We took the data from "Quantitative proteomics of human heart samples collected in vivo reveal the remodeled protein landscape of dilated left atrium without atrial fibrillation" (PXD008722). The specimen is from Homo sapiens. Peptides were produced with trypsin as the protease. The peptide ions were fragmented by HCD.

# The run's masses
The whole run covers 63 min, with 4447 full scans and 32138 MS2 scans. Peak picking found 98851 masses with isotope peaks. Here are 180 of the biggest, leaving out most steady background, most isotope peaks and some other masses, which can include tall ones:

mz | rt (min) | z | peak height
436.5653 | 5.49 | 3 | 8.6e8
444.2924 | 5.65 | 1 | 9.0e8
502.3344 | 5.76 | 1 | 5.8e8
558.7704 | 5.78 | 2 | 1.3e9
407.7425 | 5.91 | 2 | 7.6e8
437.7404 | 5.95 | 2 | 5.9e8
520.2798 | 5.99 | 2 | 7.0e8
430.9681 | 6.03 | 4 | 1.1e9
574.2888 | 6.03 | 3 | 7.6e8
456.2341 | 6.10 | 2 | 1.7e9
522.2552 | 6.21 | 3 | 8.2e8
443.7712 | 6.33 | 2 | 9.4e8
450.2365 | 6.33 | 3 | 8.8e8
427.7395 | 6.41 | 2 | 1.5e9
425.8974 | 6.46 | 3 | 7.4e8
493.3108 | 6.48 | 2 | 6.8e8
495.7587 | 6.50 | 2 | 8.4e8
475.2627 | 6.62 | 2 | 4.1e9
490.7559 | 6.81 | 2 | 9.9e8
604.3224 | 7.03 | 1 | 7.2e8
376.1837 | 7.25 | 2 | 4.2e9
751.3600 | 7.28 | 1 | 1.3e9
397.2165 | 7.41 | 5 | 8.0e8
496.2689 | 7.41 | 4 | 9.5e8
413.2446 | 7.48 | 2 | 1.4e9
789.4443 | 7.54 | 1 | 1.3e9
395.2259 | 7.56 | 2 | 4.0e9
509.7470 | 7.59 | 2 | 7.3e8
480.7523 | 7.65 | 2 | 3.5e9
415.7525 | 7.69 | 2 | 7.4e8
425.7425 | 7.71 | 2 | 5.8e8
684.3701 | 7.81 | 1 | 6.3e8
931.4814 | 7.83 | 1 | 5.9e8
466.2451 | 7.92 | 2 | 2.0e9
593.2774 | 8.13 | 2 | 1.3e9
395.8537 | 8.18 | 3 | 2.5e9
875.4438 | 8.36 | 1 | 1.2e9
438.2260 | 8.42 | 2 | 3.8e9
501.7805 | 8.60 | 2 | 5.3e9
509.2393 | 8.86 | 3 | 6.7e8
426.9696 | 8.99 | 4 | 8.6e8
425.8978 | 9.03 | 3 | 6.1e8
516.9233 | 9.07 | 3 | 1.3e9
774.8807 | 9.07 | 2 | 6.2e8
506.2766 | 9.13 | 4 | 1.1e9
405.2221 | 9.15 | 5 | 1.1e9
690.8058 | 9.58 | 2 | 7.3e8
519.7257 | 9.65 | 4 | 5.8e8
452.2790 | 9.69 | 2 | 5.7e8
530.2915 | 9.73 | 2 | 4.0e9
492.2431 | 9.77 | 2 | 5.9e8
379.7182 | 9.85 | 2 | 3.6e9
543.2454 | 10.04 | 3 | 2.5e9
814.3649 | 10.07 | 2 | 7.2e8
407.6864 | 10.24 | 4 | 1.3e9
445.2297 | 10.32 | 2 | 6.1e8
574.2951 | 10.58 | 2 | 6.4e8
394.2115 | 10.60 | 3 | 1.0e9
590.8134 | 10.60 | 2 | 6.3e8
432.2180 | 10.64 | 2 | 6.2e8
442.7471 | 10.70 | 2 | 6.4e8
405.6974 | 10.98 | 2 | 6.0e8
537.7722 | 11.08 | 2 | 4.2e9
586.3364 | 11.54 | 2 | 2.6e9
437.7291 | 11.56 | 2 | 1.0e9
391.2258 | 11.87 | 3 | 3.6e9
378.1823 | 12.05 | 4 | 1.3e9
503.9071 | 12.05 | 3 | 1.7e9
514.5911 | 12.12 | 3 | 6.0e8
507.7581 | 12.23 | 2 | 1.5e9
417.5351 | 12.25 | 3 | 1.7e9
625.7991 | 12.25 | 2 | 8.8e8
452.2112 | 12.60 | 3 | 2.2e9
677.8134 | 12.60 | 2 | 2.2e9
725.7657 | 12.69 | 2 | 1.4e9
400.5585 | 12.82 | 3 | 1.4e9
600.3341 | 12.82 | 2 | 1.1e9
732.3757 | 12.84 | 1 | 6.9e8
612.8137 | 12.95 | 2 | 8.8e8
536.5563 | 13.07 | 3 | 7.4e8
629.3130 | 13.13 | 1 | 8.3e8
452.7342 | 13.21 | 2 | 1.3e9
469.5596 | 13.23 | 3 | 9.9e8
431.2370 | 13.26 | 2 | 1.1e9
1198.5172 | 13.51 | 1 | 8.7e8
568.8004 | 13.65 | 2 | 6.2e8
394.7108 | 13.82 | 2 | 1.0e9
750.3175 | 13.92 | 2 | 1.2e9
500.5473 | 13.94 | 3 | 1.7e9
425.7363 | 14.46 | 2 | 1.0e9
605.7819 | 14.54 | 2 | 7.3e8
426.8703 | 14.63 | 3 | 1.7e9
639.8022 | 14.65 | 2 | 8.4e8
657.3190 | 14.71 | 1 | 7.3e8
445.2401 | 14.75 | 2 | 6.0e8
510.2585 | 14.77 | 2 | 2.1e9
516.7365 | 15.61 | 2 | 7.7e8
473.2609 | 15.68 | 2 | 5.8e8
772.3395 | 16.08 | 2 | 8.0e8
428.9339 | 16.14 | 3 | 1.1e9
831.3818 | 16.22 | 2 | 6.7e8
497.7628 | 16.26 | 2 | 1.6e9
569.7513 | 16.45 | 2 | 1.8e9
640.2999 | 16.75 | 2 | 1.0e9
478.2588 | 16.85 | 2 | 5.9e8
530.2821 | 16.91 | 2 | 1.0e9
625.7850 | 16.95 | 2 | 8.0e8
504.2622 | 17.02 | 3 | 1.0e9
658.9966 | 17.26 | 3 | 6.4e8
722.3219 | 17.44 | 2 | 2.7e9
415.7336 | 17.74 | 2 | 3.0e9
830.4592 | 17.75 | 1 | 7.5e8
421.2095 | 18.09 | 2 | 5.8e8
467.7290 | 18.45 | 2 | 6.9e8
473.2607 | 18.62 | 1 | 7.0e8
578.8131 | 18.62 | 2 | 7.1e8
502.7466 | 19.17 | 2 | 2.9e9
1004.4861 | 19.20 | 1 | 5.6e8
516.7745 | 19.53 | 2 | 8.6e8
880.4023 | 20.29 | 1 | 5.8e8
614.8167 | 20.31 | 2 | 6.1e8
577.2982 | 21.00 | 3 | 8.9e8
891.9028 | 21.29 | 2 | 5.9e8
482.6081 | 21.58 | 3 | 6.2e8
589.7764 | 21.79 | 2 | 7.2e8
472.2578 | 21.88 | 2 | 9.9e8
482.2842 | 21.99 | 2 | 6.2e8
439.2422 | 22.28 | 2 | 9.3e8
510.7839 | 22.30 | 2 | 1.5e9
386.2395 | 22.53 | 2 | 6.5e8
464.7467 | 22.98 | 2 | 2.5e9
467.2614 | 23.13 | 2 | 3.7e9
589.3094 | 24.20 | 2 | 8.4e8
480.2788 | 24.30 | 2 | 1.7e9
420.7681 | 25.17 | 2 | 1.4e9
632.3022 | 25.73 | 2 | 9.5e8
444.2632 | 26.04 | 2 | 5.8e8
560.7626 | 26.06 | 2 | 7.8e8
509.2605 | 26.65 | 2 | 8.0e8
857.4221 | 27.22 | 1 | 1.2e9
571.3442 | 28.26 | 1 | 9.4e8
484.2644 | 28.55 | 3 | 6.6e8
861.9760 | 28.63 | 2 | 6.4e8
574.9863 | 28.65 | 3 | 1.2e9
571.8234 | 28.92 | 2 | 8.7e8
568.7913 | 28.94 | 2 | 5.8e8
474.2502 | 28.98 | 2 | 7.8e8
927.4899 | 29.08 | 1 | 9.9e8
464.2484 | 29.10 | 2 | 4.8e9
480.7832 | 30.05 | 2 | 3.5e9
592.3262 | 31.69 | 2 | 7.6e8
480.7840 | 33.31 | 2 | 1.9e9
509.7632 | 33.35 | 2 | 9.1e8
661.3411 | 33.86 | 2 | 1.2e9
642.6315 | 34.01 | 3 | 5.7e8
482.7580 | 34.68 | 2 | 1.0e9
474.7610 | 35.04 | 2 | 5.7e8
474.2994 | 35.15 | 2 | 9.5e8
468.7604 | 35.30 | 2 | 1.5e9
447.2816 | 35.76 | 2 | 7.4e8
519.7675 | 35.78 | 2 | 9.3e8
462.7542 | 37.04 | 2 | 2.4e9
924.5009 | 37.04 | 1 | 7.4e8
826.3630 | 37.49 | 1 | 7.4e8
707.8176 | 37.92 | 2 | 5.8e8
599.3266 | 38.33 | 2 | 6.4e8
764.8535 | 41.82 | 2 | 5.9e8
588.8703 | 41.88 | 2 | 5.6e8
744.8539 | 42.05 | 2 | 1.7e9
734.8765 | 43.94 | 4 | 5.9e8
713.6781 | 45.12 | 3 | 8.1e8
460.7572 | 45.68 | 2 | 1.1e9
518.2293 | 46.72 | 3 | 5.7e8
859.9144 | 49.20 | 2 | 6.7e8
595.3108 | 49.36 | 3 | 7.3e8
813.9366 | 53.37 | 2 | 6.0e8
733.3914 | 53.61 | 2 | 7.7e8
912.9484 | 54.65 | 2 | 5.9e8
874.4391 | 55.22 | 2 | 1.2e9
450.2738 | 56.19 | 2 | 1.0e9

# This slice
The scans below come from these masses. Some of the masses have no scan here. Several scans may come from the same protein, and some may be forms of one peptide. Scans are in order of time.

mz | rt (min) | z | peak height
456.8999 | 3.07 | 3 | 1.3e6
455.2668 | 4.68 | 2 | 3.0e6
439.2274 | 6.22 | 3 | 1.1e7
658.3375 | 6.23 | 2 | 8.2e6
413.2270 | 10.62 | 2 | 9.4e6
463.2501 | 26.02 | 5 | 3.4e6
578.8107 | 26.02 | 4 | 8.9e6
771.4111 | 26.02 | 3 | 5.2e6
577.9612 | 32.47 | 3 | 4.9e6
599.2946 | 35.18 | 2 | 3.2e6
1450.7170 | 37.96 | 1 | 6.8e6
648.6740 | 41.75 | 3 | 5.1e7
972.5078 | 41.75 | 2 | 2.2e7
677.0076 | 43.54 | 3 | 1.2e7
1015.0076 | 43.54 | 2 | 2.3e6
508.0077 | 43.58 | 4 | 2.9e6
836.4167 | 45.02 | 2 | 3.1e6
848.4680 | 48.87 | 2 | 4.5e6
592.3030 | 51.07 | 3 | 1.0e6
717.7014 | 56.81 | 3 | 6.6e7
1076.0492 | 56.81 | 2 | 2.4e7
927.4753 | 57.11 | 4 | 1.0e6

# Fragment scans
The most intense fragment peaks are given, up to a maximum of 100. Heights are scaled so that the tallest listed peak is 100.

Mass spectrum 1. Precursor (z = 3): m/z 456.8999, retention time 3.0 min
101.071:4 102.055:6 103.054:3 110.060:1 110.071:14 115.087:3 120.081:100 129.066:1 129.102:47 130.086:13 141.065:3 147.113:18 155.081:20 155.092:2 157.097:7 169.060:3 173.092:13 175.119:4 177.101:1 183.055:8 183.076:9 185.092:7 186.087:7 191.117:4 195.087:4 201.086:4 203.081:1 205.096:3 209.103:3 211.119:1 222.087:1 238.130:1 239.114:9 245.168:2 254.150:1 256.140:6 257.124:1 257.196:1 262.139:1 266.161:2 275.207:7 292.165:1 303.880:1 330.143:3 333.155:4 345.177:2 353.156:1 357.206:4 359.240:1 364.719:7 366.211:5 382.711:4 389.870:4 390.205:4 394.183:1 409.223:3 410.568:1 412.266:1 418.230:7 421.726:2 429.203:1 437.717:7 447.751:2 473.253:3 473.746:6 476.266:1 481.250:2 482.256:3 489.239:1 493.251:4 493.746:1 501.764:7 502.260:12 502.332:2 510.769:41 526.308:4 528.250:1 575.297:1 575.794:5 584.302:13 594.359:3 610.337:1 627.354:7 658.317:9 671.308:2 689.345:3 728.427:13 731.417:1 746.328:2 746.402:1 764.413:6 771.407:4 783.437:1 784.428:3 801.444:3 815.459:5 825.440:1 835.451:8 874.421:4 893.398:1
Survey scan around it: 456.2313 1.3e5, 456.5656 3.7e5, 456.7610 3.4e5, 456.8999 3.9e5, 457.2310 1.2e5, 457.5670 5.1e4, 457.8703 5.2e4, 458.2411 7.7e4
Match: EAFGQAHTNHKK as its M+1 isotope 0.99
Ions assigned: 101.071 -> imm Q; 102.055 -> a1; 110.071 -> imm H; 120.081 -> imm F; 129.102 -> y1-H2O; 130.086 -> y1-NH3; 147.113 -> y1; 173.092 -> a2; 177.101 -> internal FG-CO; 183.076 -> b2-H2O; 186.087 -> internal GQ; 201.086 -> b2; 205.096 -> internal FG; 209.103 -> internal AH; 211.119 -> internal HT-CO; 239.114 -> internal HT; 257.124 -> internal GQA; 257.196 -> y2-H2O; 266.161 -> internal HK; 275.207 -> y2; 330.143 -> b3-H2O; 333.155 -> internal FGQ; 353.156 -> internal HTN; 382.711 -> y6++; 389.870 -> y10+++; 390.205 -> y10+++ M+1; 394.183 -> internal GQAH; 409.223 -> y7-H2O++; 412.266 -> y3; 418.230 -> y7++; 473.253 -> y8-H2O++; 473.746 -> y8-NH3++; 481.250 -> internal TNHK; 482.256 -> y8++; 501.764 -> y9-H2O++; 502.260 -> y9-NH3++; 510.769 -> y9++; 526.308 -> y4; 575.297 -> y10-H2O++; 575.794 -> y10-NH3++; 584.302 -> y10++; 627.354 -> y5; 746.402 -> y6-H2O; 764.413 -> y6; 835.451 -> y7

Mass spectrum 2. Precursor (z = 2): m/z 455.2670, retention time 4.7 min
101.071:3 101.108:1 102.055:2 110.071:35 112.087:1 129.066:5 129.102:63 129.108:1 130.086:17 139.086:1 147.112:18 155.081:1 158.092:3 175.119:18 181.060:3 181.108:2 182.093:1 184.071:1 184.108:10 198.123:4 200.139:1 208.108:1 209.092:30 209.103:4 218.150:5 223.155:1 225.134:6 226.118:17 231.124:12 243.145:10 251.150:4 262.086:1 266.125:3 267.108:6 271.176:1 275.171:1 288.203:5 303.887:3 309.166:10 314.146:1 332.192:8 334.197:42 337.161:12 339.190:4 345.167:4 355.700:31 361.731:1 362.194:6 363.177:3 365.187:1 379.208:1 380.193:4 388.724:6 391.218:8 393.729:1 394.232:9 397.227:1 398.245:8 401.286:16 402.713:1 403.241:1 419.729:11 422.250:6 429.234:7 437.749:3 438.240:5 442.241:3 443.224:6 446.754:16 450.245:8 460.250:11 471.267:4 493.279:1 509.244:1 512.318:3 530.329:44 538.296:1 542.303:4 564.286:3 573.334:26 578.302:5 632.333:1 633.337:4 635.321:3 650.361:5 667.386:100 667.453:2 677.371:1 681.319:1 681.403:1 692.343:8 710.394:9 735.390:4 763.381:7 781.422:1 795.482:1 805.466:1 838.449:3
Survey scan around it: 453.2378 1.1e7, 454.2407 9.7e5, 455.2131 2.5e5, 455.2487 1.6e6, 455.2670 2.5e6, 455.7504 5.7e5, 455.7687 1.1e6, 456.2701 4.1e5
Match: NKHEIIR 0.99
Ions assigned: 101.108 -> imm K; 102.055 -> imm E; 110.071 -> imm H; 112.087 -> imm R-NH3; 158.092 -> y1-NH3; 175.119 -> y1; 225.134 -> b2-H2O; 226.118 -> b2-NH3; 243.145 -> b2; 267.108 -> internal HE; 271.176 -> y2-NH3; 288.203 -> y2; 334.197 -> y5++; 362.194 -> b3-H2O; 363.177 -> b3-NH3; 380.193 -> internal HEI; 398.245 -> y6++; 401.286 -> y3; 446.754 -> prec-NH3++; 493.279 -> internal HEII; 509.244 -> b4; 512.318 -> y4-H2O; 530.329 -> y4; 650.361 -> y5-NH3; 667.386 -> y5; 795.482 -> y6
Probable second peptide in the scan: AGAHLQGGAK (2+, m/z 455.25): 129.066 -> b2; 147.112 -> y1; 218.150 -> y2; 275.171 -> y3; 332.192 -> y4; 337.161 -> b4; 450.245 -> b5; 460.250 -> y5; 573.334 -> y6; 578.302 -> b6; 635.321 -> b7; 692.343 -> b8; 710.394 -> y7; 763.381 -> b9; 838.449 -> y9

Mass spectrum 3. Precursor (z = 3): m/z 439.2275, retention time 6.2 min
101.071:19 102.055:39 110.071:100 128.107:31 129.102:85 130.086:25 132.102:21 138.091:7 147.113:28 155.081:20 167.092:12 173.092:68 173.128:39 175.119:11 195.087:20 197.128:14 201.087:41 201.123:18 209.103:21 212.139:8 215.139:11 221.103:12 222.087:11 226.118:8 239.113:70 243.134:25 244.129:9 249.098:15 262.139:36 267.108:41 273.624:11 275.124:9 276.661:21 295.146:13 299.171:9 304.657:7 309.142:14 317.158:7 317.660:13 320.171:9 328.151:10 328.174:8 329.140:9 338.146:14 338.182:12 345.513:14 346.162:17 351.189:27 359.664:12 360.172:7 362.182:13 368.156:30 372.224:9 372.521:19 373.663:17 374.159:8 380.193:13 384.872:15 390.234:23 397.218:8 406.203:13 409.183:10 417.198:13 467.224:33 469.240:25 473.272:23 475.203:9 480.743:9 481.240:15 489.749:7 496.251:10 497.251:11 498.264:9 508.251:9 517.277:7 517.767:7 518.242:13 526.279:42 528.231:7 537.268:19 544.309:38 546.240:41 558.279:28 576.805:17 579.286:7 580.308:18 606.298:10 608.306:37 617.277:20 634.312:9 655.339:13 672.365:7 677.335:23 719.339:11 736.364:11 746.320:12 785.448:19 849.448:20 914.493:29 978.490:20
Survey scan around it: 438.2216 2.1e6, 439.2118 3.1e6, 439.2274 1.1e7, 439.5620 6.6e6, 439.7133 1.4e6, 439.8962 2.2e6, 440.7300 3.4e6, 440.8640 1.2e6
Match: VTHELQAM(ox)KDK 0.99
Ions assigned: 101.071 -> imm Q; 102.055 -> imm E; 110.071 -> imm H; 129.102 -> y1-H2O; 130.086 -> y1-NH3; 147.113 -> y1; 173.128 -> a2; 201.123 -> b2; 244.129 -> y2-H2O; 262.139 -> y2; 304.657 -> y5++; 320.171 -> b3-H2O; 338.182 -> b3; 360.172 -> y6-NH3++; 362.182 -> internal HEL-H2O; 368.156 -> internal THE; 372.224 -> y3-H2O; 372.521 -> y9+++; 380.193 -> internal HEL; 390.234 -> y3; 406.203 -> y10+++; 467.224 -> b4; 473.272 -> y4-CH4SO; 480.743 -> y8-H2O++; 481.240 -> y8-NH3++; 489.749 -> y8++; 508.251 -> internal HELQ; 526.279 -> y9-CH4SO++; 537.268 -> y4; 544.309 -> y5-CH4SO; 558.279 -> y9++; 580.308 -> b5; 608.306 -> y5; 672.365 -> y6-CH4SO; 719.339 -> y6-NH3; 736.364 -> y6; 785.448 -> y7-CH4SO; 849.448 -> y7; 914.493 -> y8-CH4SO; 978.490 -> y8

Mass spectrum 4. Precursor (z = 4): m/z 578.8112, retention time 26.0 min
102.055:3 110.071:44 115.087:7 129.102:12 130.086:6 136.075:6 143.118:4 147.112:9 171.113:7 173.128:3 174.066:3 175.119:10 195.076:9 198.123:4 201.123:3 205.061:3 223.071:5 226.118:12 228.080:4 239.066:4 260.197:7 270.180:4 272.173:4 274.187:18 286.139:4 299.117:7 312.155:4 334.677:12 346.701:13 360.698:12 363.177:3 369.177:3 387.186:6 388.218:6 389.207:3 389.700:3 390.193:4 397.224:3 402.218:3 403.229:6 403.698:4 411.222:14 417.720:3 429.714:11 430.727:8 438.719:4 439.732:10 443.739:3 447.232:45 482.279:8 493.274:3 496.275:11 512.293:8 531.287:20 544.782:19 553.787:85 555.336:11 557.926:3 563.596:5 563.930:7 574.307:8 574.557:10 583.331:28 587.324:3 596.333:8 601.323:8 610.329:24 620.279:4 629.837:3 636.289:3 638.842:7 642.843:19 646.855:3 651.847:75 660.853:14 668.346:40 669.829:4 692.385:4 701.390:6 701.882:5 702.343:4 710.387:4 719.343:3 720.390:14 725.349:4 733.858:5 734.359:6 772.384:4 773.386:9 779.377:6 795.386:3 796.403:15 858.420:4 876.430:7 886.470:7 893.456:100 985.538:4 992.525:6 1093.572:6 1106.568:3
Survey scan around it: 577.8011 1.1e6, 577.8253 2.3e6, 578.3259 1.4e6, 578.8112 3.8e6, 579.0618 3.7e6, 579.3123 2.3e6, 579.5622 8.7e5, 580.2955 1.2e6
Match: RLQNAHTGLDLTVPQHQEVR 0.99
Ions assigned: 102.055 -> imm E; 110.071 -> imm H; 143.118 -> internal GL-CO; 171.113 -> internal GL; 173.128 -> internal TV-CO; 175.119 -> y1; 198.123 -> internal PQ-CO; 201.123 -> internal TV; 226.118 -> internal PQ; 274.187 -> y2; 286.139 -> internal GLD; 334.677 -> y5++; 360.698 -> b6++; 363.177 -> internal PQH; 387.186 -> internal TGLD; 389.700 -> y6-H2O++; 390.193 -> y6-NH3++; 402.218 -> b7-H2O++; 403.229 -> y3; 411.222 -> b7++; 430.727 -> b8-H2O++; 438.719 -> y7-NH3++; 439.732 -> b8++; 447.232 -> y7++; 496.275 -> b9++; 512.293 -> b4; 531.287 -> y4; 544.782 -> b10-H2O++; 553.787 -> b10++; 555.336 -> a5; 574.307 -> prec-H2O++++; 574.557 -> prec-NH3++++; 583.331 -> b5; 601.323 -> b11-H2O++; 610.329 -> b11++; 620.279 -> internal PQHQE; 651.847 -> b12-H2O++; 660.853 -> b12++; 668.346 -> y5; 710.387 -> b13++; 719.343 -> internal PQHQEV; 720.390 -> b6; 779.377 -> y6-NH3; 796.403 -> y6; 876.430 -> y7-NH3; 893.456 -> y7; 992.525 -> y8; 1093.572 -> y9; 1106.568 -> b10

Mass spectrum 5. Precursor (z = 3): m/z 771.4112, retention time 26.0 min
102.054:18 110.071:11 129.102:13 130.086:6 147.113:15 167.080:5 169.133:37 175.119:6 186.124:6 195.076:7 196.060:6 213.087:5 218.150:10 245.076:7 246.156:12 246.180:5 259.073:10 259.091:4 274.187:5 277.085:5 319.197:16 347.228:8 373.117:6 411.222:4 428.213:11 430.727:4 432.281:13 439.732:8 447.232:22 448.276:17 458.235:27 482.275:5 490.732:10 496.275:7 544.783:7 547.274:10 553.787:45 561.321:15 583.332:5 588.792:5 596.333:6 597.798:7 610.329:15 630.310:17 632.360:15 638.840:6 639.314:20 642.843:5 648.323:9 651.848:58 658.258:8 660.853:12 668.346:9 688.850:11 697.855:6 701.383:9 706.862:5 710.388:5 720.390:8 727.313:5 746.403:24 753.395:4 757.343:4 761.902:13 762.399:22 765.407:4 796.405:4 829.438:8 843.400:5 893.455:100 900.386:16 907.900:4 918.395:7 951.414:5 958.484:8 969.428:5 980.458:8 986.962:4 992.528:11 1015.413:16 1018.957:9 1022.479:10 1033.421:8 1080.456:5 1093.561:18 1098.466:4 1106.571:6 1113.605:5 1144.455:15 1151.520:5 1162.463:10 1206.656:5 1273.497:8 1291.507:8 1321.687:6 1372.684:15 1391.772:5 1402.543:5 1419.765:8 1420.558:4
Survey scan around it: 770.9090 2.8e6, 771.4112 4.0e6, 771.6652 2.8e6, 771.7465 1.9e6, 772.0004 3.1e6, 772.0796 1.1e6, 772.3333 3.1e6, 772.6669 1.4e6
The same neutral mass as scan 4, in a different charge state and at about the same time. Recurring here: scan 4's b13++, y1, y2, y5, y6, y7, y7++ and y8.
Match: RLQNAHTGLDLTVPQHQEVR 0.99
Ions assigned: 102.054 -> imm E; 110.071 -> imm H; 175.119 -> y1; 274.187 -> y2; 411.222 -> b7++; 430.727 -> b8-H2O++; 439.732 -> b8++; 447.232 -> y7++; 496.275 -> b9++; 544.783 -> b10-H2O++; 553.787 -> b10++; 583.332 -> b5; 610.329 -> b11++; 651.848 -> b12-H2O++; 660.853 -> b12++; 668.346 -> y5; 701.383 -> b13-H2O++; 710.388 -> b13++; 720.390 -> b6; 746.403 -> y13++; 765.407 -> prec-H2O+++; 796.405 -> y6; 893.455 -> y7; 992.528 -> y8; 1106.571 -> b10; 1206.656 -> y10; 1321.687 -> y11; 1391.772 -> a13; 1419.765 -> b13
Probable second peptide in the scan: EM(ox)NERLEDEEEM(ox)NAELTAK (3+, m/z 771.67): 147.113 -> y1; 218.150 -> y2; 277.085 -> b2; 319.197 -> y3; 432.281 -> y4; 561.321 -> y5; 632.360 -> y6; 918.395 -> b7; 1022.479 -> y9; 1033.421 -> b8; 1151.520 -> y10; 1162.463 -> b9; 1291.507 -> b10; 1420.558 -> b11

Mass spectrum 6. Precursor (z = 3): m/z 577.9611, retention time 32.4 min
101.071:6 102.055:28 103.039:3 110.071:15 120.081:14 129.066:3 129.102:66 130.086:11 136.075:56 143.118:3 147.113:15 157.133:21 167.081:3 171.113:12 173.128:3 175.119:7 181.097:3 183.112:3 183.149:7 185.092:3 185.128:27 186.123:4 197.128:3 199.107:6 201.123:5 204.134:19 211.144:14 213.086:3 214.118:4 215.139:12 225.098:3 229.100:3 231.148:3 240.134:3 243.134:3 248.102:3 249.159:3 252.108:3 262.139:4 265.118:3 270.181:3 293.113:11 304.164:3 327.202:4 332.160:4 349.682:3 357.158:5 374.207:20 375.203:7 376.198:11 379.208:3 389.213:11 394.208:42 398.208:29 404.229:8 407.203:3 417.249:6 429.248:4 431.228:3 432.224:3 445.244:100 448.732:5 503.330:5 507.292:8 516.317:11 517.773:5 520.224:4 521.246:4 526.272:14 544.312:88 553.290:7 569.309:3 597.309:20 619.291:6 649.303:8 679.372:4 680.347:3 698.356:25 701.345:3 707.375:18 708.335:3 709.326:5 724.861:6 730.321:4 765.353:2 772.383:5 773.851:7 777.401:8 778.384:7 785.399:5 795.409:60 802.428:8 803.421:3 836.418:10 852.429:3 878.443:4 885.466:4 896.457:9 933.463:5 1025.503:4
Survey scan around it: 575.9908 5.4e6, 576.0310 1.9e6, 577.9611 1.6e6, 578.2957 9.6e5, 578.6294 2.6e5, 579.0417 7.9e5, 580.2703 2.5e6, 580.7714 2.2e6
Match: no reliable match

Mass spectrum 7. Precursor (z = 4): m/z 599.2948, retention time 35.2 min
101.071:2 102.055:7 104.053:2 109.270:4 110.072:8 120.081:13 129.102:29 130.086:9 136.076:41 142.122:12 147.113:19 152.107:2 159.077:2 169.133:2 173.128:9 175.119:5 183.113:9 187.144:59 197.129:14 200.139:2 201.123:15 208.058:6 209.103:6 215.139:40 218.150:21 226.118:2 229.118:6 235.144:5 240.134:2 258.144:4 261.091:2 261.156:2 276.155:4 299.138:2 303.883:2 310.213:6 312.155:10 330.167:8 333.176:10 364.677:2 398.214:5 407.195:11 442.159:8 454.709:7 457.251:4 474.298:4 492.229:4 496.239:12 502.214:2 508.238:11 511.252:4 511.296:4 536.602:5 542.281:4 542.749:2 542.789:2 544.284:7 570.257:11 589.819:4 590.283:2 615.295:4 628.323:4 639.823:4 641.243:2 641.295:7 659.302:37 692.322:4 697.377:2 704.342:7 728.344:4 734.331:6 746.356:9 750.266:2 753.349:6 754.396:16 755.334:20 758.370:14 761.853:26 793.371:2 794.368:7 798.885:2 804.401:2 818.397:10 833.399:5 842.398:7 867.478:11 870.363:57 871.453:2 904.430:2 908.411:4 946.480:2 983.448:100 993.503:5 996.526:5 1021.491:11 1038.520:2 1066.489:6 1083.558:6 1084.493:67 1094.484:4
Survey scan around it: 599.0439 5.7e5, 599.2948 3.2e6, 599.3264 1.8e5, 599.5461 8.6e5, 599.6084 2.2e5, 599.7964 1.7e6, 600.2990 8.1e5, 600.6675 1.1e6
Match: AHRWQDNIKEEDIVYYDAK as its M+1 isotope 0.99
Ions assigned: 101.071 -> imm Q; 102.055 -> imm E; 110.072 -> imm H; 129.102 -> y1-H2O; 130.086 -> y1-NH3; 136.076 -> imm Y; 147.113 -> y1; 200.139 -> y2-H2O; 201.123 -> y2-NH3; 209.103 -> b2; 218.150 -> y2; 333.176 -> y3; 442.159 -> internal YYD; 454.709 -> b7++; 496.239 -> y4; 502.214 -> internal KEED; 508.238 -> b12+++; 511.252 -> b8++; 639.823 -> b10++; 641.295 -> y5-H2O; 659.302 -> y5; 704.342 -> b11++; 758.370 -> y6; 761.853 -> b12++; 794.368 -> b6; 818.397 -> b13++; 871.453 -> y7; 908.411 -> b7; 993.503 -> a8; 1021.491 -> b8

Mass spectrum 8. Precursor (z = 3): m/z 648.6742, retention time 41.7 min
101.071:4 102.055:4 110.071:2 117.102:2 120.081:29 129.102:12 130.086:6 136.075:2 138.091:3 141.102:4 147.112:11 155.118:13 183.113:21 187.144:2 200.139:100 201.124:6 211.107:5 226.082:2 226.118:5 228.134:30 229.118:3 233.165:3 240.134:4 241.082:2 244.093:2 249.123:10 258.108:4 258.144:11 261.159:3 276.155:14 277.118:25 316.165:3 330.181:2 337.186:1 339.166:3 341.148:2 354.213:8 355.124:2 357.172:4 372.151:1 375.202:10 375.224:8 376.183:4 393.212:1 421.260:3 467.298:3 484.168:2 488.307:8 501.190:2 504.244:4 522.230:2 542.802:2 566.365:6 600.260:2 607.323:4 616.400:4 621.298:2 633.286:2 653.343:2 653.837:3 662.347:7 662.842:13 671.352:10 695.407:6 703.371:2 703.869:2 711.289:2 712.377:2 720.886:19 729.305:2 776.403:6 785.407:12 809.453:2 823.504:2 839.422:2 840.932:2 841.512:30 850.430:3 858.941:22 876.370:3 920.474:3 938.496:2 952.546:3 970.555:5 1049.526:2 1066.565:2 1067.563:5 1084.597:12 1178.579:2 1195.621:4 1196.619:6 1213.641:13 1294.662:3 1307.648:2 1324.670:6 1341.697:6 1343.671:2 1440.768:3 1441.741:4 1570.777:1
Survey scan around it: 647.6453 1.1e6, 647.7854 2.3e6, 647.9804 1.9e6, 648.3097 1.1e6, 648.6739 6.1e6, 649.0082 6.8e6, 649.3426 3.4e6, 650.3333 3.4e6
Match: NLFEVQENEPQKLVEK 0.99
Ions assigned: 101.071 -> imm Q; 102.055 -> imm E; 120.081 -> imm F; 129.102 -> y1-H2O; 130.086 -> y1-NH3; 147.112 -> y1; 200.139 -> a2; 201.124 -> internal EV-CO; 211.107 -> b2-NH3; 226.082 -> internal EN-H2O; 226.118 -> internal PQ; 228.134 -> b2; 229.118 -> internal EV; 233.165 -> internal LF-CO; 244.093 -> internal EN; 249.123 -> internal FE-CO; 258.108 -> internal QE; 258.144 -> y2-H2O; 261.159 -> internal LF; 276.155 -> y2; 277.118 -> internal FE; 354.213 -> internal PQK; 372.151 -> internal QEN; 375.202 -> b3; 375.224 -> y3; 376.183 -> internal FEV; 421.260 -> y7++; 467.298 -> internal PQKL; 488.307 -> y4; 501.190 -> internal QENE; 504.244 -> b4; 542.802 -> y9++; 566.365 -> internal PQKLV; 607.323 -> y10++; 616.400 -> y5; 662.347 -> y11-H2O++; 662.842 -> y11-NH3++; 671.352 -> y11++; 695.407 -> internal PQKLVE; 712.377 -> y12-NH3++; 720.886 -> y12++; 823.504 -> y7-H2O; 841.512 -> y7; 850.430 -> y14-NH3++; 858.941 -> y14++; 952.546 -> y8-H2O; 970.555 -> y8; 1067.563 -> y9-NH3; 1084.597 -> y9; 1195.621 -> y10-H2O; 1196.619 -> y10-NH3; 1213.641 -> y10; 1324.670 -> y11-NH3; 1341.697 -> y11; 1440.768 -> y12

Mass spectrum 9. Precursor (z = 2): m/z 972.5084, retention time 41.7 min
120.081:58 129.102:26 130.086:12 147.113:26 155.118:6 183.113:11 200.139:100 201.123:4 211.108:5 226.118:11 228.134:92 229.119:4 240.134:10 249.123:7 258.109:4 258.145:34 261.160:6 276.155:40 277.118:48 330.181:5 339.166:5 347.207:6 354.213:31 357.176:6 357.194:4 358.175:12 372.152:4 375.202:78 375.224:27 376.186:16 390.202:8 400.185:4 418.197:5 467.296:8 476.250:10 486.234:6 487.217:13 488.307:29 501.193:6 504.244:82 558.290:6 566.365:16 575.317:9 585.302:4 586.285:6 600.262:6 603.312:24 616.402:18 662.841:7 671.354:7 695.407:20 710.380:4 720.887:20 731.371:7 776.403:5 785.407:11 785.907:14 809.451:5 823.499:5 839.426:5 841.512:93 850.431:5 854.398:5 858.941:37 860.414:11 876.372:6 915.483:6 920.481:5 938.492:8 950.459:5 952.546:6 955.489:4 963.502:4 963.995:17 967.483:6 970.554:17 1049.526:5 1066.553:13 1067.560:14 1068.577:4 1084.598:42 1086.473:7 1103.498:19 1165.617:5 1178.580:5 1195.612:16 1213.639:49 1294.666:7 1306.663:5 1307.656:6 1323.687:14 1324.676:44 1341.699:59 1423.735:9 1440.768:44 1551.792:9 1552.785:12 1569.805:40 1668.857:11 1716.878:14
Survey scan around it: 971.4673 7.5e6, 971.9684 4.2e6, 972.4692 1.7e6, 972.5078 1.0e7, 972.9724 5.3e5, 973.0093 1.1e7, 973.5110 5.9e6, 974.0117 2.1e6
The same neutral mass as scan 8, in a different charge state and at about the same time. Recurring here: that scan's y8, y9, y10, y11, y11++, y12, y12++ and y14++.
Match: NLFEVQENEPQKLVEK 0.99
Ions assigned: 120.081 -> imm F; 129.102 -> y1-H2O; 130.086 -> y1-NH3; 147.113 -> y1; 200.139 -> a2; 201.123 -> internal EV-CO; 211.108 -> b2-NH3; 226.118 -> internal PQ; 228.134 -> b2; 229.119 -> internal EV; 249.123 -> internal FE-CO; 258.109 -> internal QE; 258.145 -> y2-H2O; 261.160 -> internal LF; 276.155 -> y2; 277.118 -> internal FE; 339.166 -> internal EVQ-H2O; 347.207 -> a3; 354.213 -> internal PQK; 357.176 -> internal EVQ; 357.194 -> b3-H2O; 358.175 -> b3-NH3; 372.152 -> internal QEN; 375.202 -> b3; 375.224 -> y3; 376.186 -> internal FEV; 390.202 -> internal LFE; 467.296 -> internal PQKL; 476.250 -> a4; 486.234 -> b4-H2O; 487.217 -> b4-NH3; 488.307 -> y4; 501.193 -> internal QENE; 504.244 -> b4; 566.365 -> internal PQKLV; 575.317 -> a5; 585.302 -> b5-H2O; 586.285 -> b5-NH3; 603.312 -> b5; 616.402 -> y5; 662.841 -> y11-NH3++; 671.354 -> y11++; 695.407 -> internal PQKLVE; 720.887 -> y12++; 731.371 -> b6; 823.499 -> y7-H2O; 841.512 -> y7; 850.431 -> y14-NH3++; 858.941 -> y14++; 860.414 -> b7; 915.483 -> y15++; 952.546 -> y8-H2O; 963.502 -> prec-H2O++; 963.995 -> prec-NH3++; 970.554 -> y8; 1084.598 -> y9; 1086.473 -> b9-NH3; 1103.498 -> b9; 1213.639 -> y10; 1323.687 -> y11-H2O; 1324.676 -> y11-NH3; 1341.699 -> y11; 1423.735 -> y12-NH3; 1440.768 -> y12; 1668.857 -> b14; 1716.878 -> y14

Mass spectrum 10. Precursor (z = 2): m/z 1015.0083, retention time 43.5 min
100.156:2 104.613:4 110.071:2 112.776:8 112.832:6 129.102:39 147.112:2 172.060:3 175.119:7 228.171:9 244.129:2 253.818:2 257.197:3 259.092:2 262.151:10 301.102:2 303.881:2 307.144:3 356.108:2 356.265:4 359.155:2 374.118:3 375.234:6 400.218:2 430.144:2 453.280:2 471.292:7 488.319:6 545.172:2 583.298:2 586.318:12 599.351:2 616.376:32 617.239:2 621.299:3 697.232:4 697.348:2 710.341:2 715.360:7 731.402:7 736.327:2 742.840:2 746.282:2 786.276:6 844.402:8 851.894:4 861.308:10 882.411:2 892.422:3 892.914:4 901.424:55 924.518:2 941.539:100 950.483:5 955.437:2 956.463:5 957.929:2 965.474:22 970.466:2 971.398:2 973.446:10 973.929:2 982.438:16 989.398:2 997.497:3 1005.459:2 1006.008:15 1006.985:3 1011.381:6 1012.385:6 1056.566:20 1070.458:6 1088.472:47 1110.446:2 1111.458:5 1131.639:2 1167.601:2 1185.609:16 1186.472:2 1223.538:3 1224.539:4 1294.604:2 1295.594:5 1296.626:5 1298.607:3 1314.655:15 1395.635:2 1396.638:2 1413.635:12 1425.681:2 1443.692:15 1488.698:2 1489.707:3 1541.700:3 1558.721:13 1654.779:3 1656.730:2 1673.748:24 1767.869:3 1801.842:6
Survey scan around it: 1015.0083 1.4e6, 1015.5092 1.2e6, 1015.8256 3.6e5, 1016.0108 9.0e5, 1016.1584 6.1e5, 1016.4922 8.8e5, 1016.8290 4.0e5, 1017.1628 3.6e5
Match: VKKDDEEEDPLDQLISR 0.99
Ions assigned: 175.119 -> y1; 228.171 -> b2; 244.129 -> internal KD; 257.197 -> internal KK; 259.092 -> internal EE; 262.151 -> y2; 356.108 -> internal DEE-H2O; 356.265 -> b3; 359.155 -> internal KDD; 374.118 -> internal DEE; 375.234 -> y3; 453.280 -> b4-H2O; 471.292 -> b4; 488.319 -> y4; 586.318 -> b5; 599.351 -> y5-NH3; 616.376 -> y5; 697.348 -> b6-H2O; 715.360 -> b6; 731.402 -> y6; 844.402 -> b7; 892.422 -> y15-H2O++; 892.914 -> y15-NH3++; 901.424 -> y15++; 924.518 -> y8-NH3; 941.539 -> y8; 955.437 -> b8-H2O; 956.463 -> y16-H2O++; 965.474 -> y16++; 973.446 -> b8; 1006.008 -> prec-H2O++; 1056.566 -> y9; 1070.458 -> b9-H2O; 1088.472 -> b9; 1167.601 -> y10-H2O; 1185.609 -> y10; 1298.607 -> b11; 1314.655 -> y11; 1395.635 -> b12-H2O; 1396.638 -> b12-H2O M+1; 1413.635 -> b12; 1425.681 -> y12-H2O; 1443.692 -> y12; 1541.700 -> b13; 1558.721 -> y13; 1654.779 -> b14; 1656.730 -> y14-NH3; 1673.748 -> y14; 1767.869 -> b15; 1801.842 -> y15

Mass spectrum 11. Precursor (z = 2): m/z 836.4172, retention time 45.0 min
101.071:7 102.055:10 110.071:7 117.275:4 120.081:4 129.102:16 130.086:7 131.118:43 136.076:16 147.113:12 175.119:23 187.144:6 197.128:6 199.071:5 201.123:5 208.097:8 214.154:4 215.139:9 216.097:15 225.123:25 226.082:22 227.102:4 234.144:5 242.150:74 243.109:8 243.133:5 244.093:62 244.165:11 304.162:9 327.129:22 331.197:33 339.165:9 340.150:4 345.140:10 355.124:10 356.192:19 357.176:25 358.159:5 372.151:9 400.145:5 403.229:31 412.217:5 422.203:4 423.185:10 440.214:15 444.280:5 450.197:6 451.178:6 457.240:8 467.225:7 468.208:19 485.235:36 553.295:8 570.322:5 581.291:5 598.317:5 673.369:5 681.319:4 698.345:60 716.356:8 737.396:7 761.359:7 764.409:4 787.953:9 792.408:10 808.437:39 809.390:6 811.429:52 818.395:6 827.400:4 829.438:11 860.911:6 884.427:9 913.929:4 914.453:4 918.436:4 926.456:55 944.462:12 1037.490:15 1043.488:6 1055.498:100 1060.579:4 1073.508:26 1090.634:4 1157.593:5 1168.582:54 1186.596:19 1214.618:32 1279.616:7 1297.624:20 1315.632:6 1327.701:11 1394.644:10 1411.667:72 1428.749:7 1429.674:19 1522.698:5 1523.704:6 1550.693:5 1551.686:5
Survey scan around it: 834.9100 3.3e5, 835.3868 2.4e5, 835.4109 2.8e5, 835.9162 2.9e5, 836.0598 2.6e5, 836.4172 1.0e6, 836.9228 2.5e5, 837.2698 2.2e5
Match: unidentified

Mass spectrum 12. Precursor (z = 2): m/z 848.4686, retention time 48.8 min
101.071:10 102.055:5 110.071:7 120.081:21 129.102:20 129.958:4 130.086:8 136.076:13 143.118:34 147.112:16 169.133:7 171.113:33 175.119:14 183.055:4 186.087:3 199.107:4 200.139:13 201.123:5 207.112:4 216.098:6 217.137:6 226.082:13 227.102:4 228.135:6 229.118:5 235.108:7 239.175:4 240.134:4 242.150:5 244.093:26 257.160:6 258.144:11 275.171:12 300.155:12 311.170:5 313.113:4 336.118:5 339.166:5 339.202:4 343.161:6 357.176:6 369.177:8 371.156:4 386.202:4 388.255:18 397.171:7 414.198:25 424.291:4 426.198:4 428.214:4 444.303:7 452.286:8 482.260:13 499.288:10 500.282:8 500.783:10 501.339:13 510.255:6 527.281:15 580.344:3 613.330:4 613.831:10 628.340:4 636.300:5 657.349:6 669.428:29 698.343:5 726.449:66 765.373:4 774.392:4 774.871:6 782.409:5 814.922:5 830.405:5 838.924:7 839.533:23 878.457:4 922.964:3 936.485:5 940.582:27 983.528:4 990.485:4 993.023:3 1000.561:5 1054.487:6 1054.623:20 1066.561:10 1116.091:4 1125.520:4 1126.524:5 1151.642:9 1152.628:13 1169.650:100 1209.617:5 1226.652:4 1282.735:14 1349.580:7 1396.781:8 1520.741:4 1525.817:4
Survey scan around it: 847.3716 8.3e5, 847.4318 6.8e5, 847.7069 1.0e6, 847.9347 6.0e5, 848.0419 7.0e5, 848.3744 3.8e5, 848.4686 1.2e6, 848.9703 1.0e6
Match: AVENIN(deam)NTLGPALLQK 0.98
Ions assigned: 101.071 -> imm Q; 102.055 -> imm E; 129.102 -> y1-H2O; 130.086 -> y1-NH3; 143.118 -> a2; 147.112 -> y1; 171.113 -> b2; 200.139 -> internal NI-CO; 201.123 -> internal VE-CO; 216.098 -> internal NT; 226.082 -> internal EN-H2O; 228.135 -> internal NI; 229.118 -> internal VE; 242.150 -> internal LQ; 244.093 -> internal EN; 257.160 -> y2-H2O; 258.144 -> y2-NH3; 275.171 -> y2; 300.155 -> b3; 339.166 -> internal ENI-H2O; 339.202 -> internal LGPA; 343.161 -> internal VEN; 357.176 -> internal ENI; 386.202 -> a4; 388.255 -> y3; 397.171 -> b4-NH3; 414.198 -> b4; 499.288 -> a5; 501.339 -> y4; 510.255 -> b5-NH3; 527.281 -> b5; 669.428 -> y6; 726.449 -> y7; 839.533 -> y8; 940.582 -> y9; 1054.623 -> y10; 1151.642 -> y11-H2O; 1152.628 -> y11-NH3; 1169.650 -> y11; 1282.735 -> y12; 1396.781 -> y13; 1525.817 -> y14

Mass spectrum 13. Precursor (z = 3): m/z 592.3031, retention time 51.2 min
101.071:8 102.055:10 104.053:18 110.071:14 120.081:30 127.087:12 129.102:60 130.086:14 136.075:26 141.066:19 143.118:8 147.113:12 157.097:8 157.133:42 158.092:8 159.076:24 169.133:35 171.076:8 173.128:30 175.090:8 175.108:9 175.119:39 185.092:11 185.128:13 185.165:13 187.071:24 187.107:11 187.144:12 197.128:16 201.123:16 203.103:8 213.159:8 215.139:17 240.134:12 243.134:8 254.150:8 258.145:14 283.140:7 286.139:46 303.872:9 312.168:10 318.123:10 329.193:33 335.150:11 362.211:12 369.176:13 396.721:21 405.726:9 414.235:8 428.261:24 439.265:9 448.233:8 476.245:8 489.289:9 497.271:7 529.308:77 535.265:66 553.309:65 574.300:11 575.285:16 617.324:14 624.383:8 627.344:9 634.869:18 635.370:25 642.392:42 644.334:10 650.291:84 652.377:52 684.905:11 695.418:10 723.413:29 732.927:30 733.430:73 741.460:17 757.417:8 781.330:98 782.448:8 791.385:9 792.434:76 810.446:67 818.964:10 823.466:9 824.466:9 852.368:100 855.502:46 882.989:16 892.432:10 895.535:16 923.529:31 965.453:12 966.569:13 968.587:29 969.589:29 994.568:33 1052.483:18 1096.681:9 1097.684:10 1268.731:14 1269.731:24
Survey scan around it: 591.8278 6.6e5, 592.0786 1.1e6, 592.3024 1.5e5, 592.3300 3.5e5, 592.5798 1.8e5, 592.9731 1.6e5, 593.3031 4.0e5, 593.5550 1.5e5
Match: RLGPEVASLAMDSLC(cam)R 0.99
Ions assigned: 102.055 -> imm E; 104.053 -> imm M; 127.087 -> b2-NH3++; 158.092 -> y1-NH3; 175.119 -> y1; 240.134 -> internal VAS-H2O; 258.145 -> internal VAS; 318.123 -> y2-NH3; 335.150 -> y2; 362.211 -> b7++; 396.721 -> b8-H2O++; 405.726 -> b8++; 448.233 -> y3; 535.265 -> y4; 553.309 -> b5; 624.383 -> a6; 650.291 -> y5; 652.377 -> b6; 695.418 -> a7; 723.413 -> b7; 781.330 -> y6; 782.448 -> a8; 792.434 -> b8-H2O; 810.446 -> b8; 852.368 -> y7; 895.535 -> a9; 923.529 -> b9; 965.453 -> y8; 966.569 -> a10; 994.568 -> b10; 1052.483 -> y9

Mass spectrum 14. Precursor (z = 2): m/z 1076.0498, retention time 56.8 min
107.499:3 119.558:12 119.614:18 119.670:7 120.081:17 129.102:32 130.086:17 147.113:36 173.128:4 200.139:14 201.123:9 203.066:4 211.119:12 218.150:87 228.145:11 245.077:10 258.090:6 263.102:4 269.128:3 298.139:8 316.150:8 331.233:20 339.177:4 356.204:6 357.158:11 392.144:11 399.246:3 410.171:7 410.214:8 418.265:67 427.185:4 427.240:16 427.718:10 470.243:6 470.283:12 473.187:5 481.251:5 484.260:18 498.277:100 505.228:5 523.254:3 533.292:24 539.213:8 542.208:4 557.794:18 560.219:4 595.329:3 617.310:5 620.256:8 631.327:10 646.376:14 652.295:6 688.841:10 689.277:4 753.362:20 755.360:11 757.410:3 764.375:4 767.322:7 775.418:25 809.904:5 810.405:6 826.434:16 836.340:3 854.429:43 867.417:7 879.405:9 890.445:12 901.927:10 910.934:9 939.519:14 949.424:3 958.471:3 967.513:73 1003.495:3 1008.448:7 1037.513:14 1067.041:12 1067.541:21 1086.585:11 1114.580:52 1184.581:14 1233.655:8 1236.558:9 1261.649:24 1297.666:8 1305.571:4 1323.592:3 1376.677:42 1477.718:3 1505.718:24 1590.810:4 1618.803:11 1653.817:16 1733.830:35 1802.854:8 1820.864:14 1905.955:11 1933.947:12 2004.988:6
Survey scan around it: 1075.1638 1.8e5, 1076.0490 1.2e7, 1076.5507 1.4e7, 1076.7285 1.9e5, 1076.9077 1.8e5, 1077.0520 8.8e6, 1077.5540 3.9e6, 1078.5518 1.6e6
Match: ARQAAPC(cam)VLFFDELDSIAK 0.99
Ions assigned: 120.081 -> imm F; 129.102 -> y1-H2O; 130.086 -> y1-NH3; 147.113 -> y1; 200.139 -> y2-H2O; 201.123 -> y2-NH3; 203.066 -> internal DS; 211.119 -> b2-NH3; 218.150 -> y2; 228.145 -> b2; 245.077 -> internal DE; 258.090 -> internal PC(cam); 263.102 -> internal FD; 298.139 -> internal LDS-H2O; 316.150 -> internal LDS; 331.233 -> y3; 339.177 -> b3-NH3; 356.204 -> b3; 357.158 -> internal PC(cam)V; 392.144 -> internal FDE; 399.246 -> a4; 410.171 -> internal FFD; 410.214 -> b4-NH3; 418.265 -> y4; 427.240 -> b4; 470.243 -> internal PC(cam)VL; 470.283 -> a5; 473.187 -> internal DELD; 481.251 -> b5-NH3; 484.260 -> b9++; 498.277 -> b5; 505.228 -> internal FDEL; 523.254 -> internal LFFD; 533.292 -> y5; 539.213 -> internal FFDE; 557.794 -> b10++; 595.329 -> b6; 617.310 -> internal PC(cam)VLF; 631.327 -> b11++; 646.376 -> y6; 688.841 -> b12++; 753.362 -> b13++; 755.360 -> b7; 757.410 -> y7-H2O; 764.375 -> internal PC(cam)VLFF; 775.418 -> y7; 809.904 -> b14++; 810.405 -> b14++ M+1; 826.434 -> a8; 854.429 -> b8; 867.417 -> b15++; 890.445 -> y8; 901.927 -> b16-H2O++; 910.934 -> b16++; 939.519 -> a9; 958.471 -> b17-H2O++; 967.513 -> b9; 1037.513 -> y9; 1067.041 -> prec-H2O++; 1067.541 -> prec-NH3++; 1086.585 -> a10; 1114.580 -> b10; 1184.581 -> y10; 1233.655 -> a11; 1261.649 -> b11; 1297.666 -> y11; 1376.677 -> b12; 1477.718 -> a13; 1505.718 -> b13; 1590.810 -> a14; 1618.803 -> b14; 1653.817 -> y14; 1733.830 -> b15; 1802.854 -> b16-H2O; 1820.864 -> b16; 1905.955 -> a17; 1933.947 -> b17; 2004.988 -> b18

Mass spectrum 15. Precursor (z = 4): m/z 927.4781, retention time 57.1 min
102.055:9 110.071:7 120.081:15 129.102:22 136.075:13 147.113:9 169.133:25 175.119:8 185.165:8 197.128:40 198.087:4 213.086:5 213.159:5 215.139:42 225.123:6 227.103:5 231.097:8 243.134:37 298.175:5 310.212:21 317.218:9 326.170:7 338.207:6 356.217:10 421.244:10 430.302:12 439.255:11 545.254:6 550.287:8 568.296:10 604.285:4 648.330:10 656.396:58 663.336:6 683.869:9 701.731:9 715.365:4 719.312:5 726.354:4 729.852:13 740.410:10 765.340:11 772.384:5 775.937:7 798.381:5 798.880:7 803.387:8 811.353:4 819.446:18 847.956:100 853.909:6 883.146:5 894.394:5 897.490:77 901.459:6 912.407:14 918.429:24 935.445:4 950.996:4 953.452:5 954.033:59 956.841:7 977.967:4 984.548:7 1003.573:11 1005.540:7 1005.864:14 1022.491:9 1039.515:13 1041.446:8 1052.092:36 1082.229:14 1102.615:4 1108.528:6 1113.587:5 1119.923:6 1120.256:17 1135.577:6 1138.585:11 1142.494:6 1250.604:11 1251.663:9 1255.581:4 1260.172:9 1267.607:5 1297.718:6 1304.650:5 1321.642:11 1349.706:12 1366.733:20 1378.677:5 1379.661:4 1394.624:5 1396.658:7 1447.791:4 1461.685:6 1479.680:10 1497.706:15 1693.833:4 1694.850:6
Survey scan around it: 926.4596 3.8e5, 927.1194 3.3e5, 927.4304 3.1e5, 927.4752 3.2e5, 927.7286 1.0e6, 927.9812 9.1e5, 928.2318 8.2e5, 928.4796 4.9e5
Match: no peptide assigned

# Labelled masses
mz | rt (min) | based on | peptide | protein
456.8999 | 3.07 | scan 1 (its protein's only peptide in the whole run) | EAFGQAHTNHKK as its M+1 isotope | BICD2 (rests on one peptide)
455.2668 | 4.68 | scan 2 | NKHEIIR | DIAPH1
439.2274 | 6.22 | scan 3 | VTHELQAM(ox)KDK | PSMC3
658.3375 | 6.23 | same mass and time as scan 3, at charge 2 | VTHELQAM(ox)KDK | PSMC3
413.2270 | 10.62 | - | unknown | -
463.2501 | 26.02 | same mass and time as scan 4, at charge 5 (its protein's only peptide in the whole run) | RLQNAHTGLDLTVPQHQEVR | HS1BP3 (rests on one peptide)
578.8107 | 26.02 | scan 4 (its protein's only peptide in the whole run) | RLQNAHTGLDLTVPQHQEVR | HS1BP3 (rests on one peptide)
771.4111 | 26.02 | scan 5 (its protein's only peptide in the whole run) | RLQNAHTGLDLTVPQHQEVR | HS1BP3 (rests on one peptide)
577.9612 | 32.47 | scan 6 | unknown | -
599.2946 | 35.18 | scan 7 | AHRWQDNIKEEDIVYYDAK as its M+1 isotope | CACNA2D2
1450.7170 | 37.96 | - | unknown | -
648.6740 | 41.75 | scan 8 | NLFEVQENEPQKLVEK | CACNA2D2
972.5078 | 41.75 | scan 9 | NLFEVQENEPQKLVEK | CACNA2D2
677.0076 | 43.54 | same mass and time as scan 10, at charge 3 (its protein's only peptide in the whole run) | VKKDDEEEDPLDQLISR | COA4 (rests on one peptide)
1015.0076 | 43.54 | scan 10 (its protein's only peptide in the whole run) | VKKDDEEEDPLDQLISR | COA4 (rests on one peptide)
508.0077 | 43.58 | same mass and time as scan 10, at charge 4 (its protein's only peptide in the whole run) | VKKDDEEEDPLDQLISR | COA4 (rests on one peptide)
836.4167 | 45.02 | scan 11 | unknown | -
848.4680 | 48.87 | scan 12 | AVENIN(deam)NTLGPALLQK | ENO3
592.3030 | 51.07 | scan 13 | RLGPEVASLAMDSLC(cam)R | PPOX
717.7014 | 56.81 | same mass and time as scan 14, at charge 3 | ARQAAPC(cam)VLFFDELDSIAK | VCP
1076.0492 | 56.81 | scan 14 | ARQAAPC(cam)VLFFDELDSIAK | VCP
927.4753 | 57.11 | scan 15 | unknown | -

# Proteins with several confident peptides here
- Scans 7, 8 and 9: 2 peptides of Voltage-dependent calcium channel subunit alpha-2/delta-2 (CACNA2D2, Q9NY47). These scans cover residues 103-118 and 147-165 of its 1150 residues.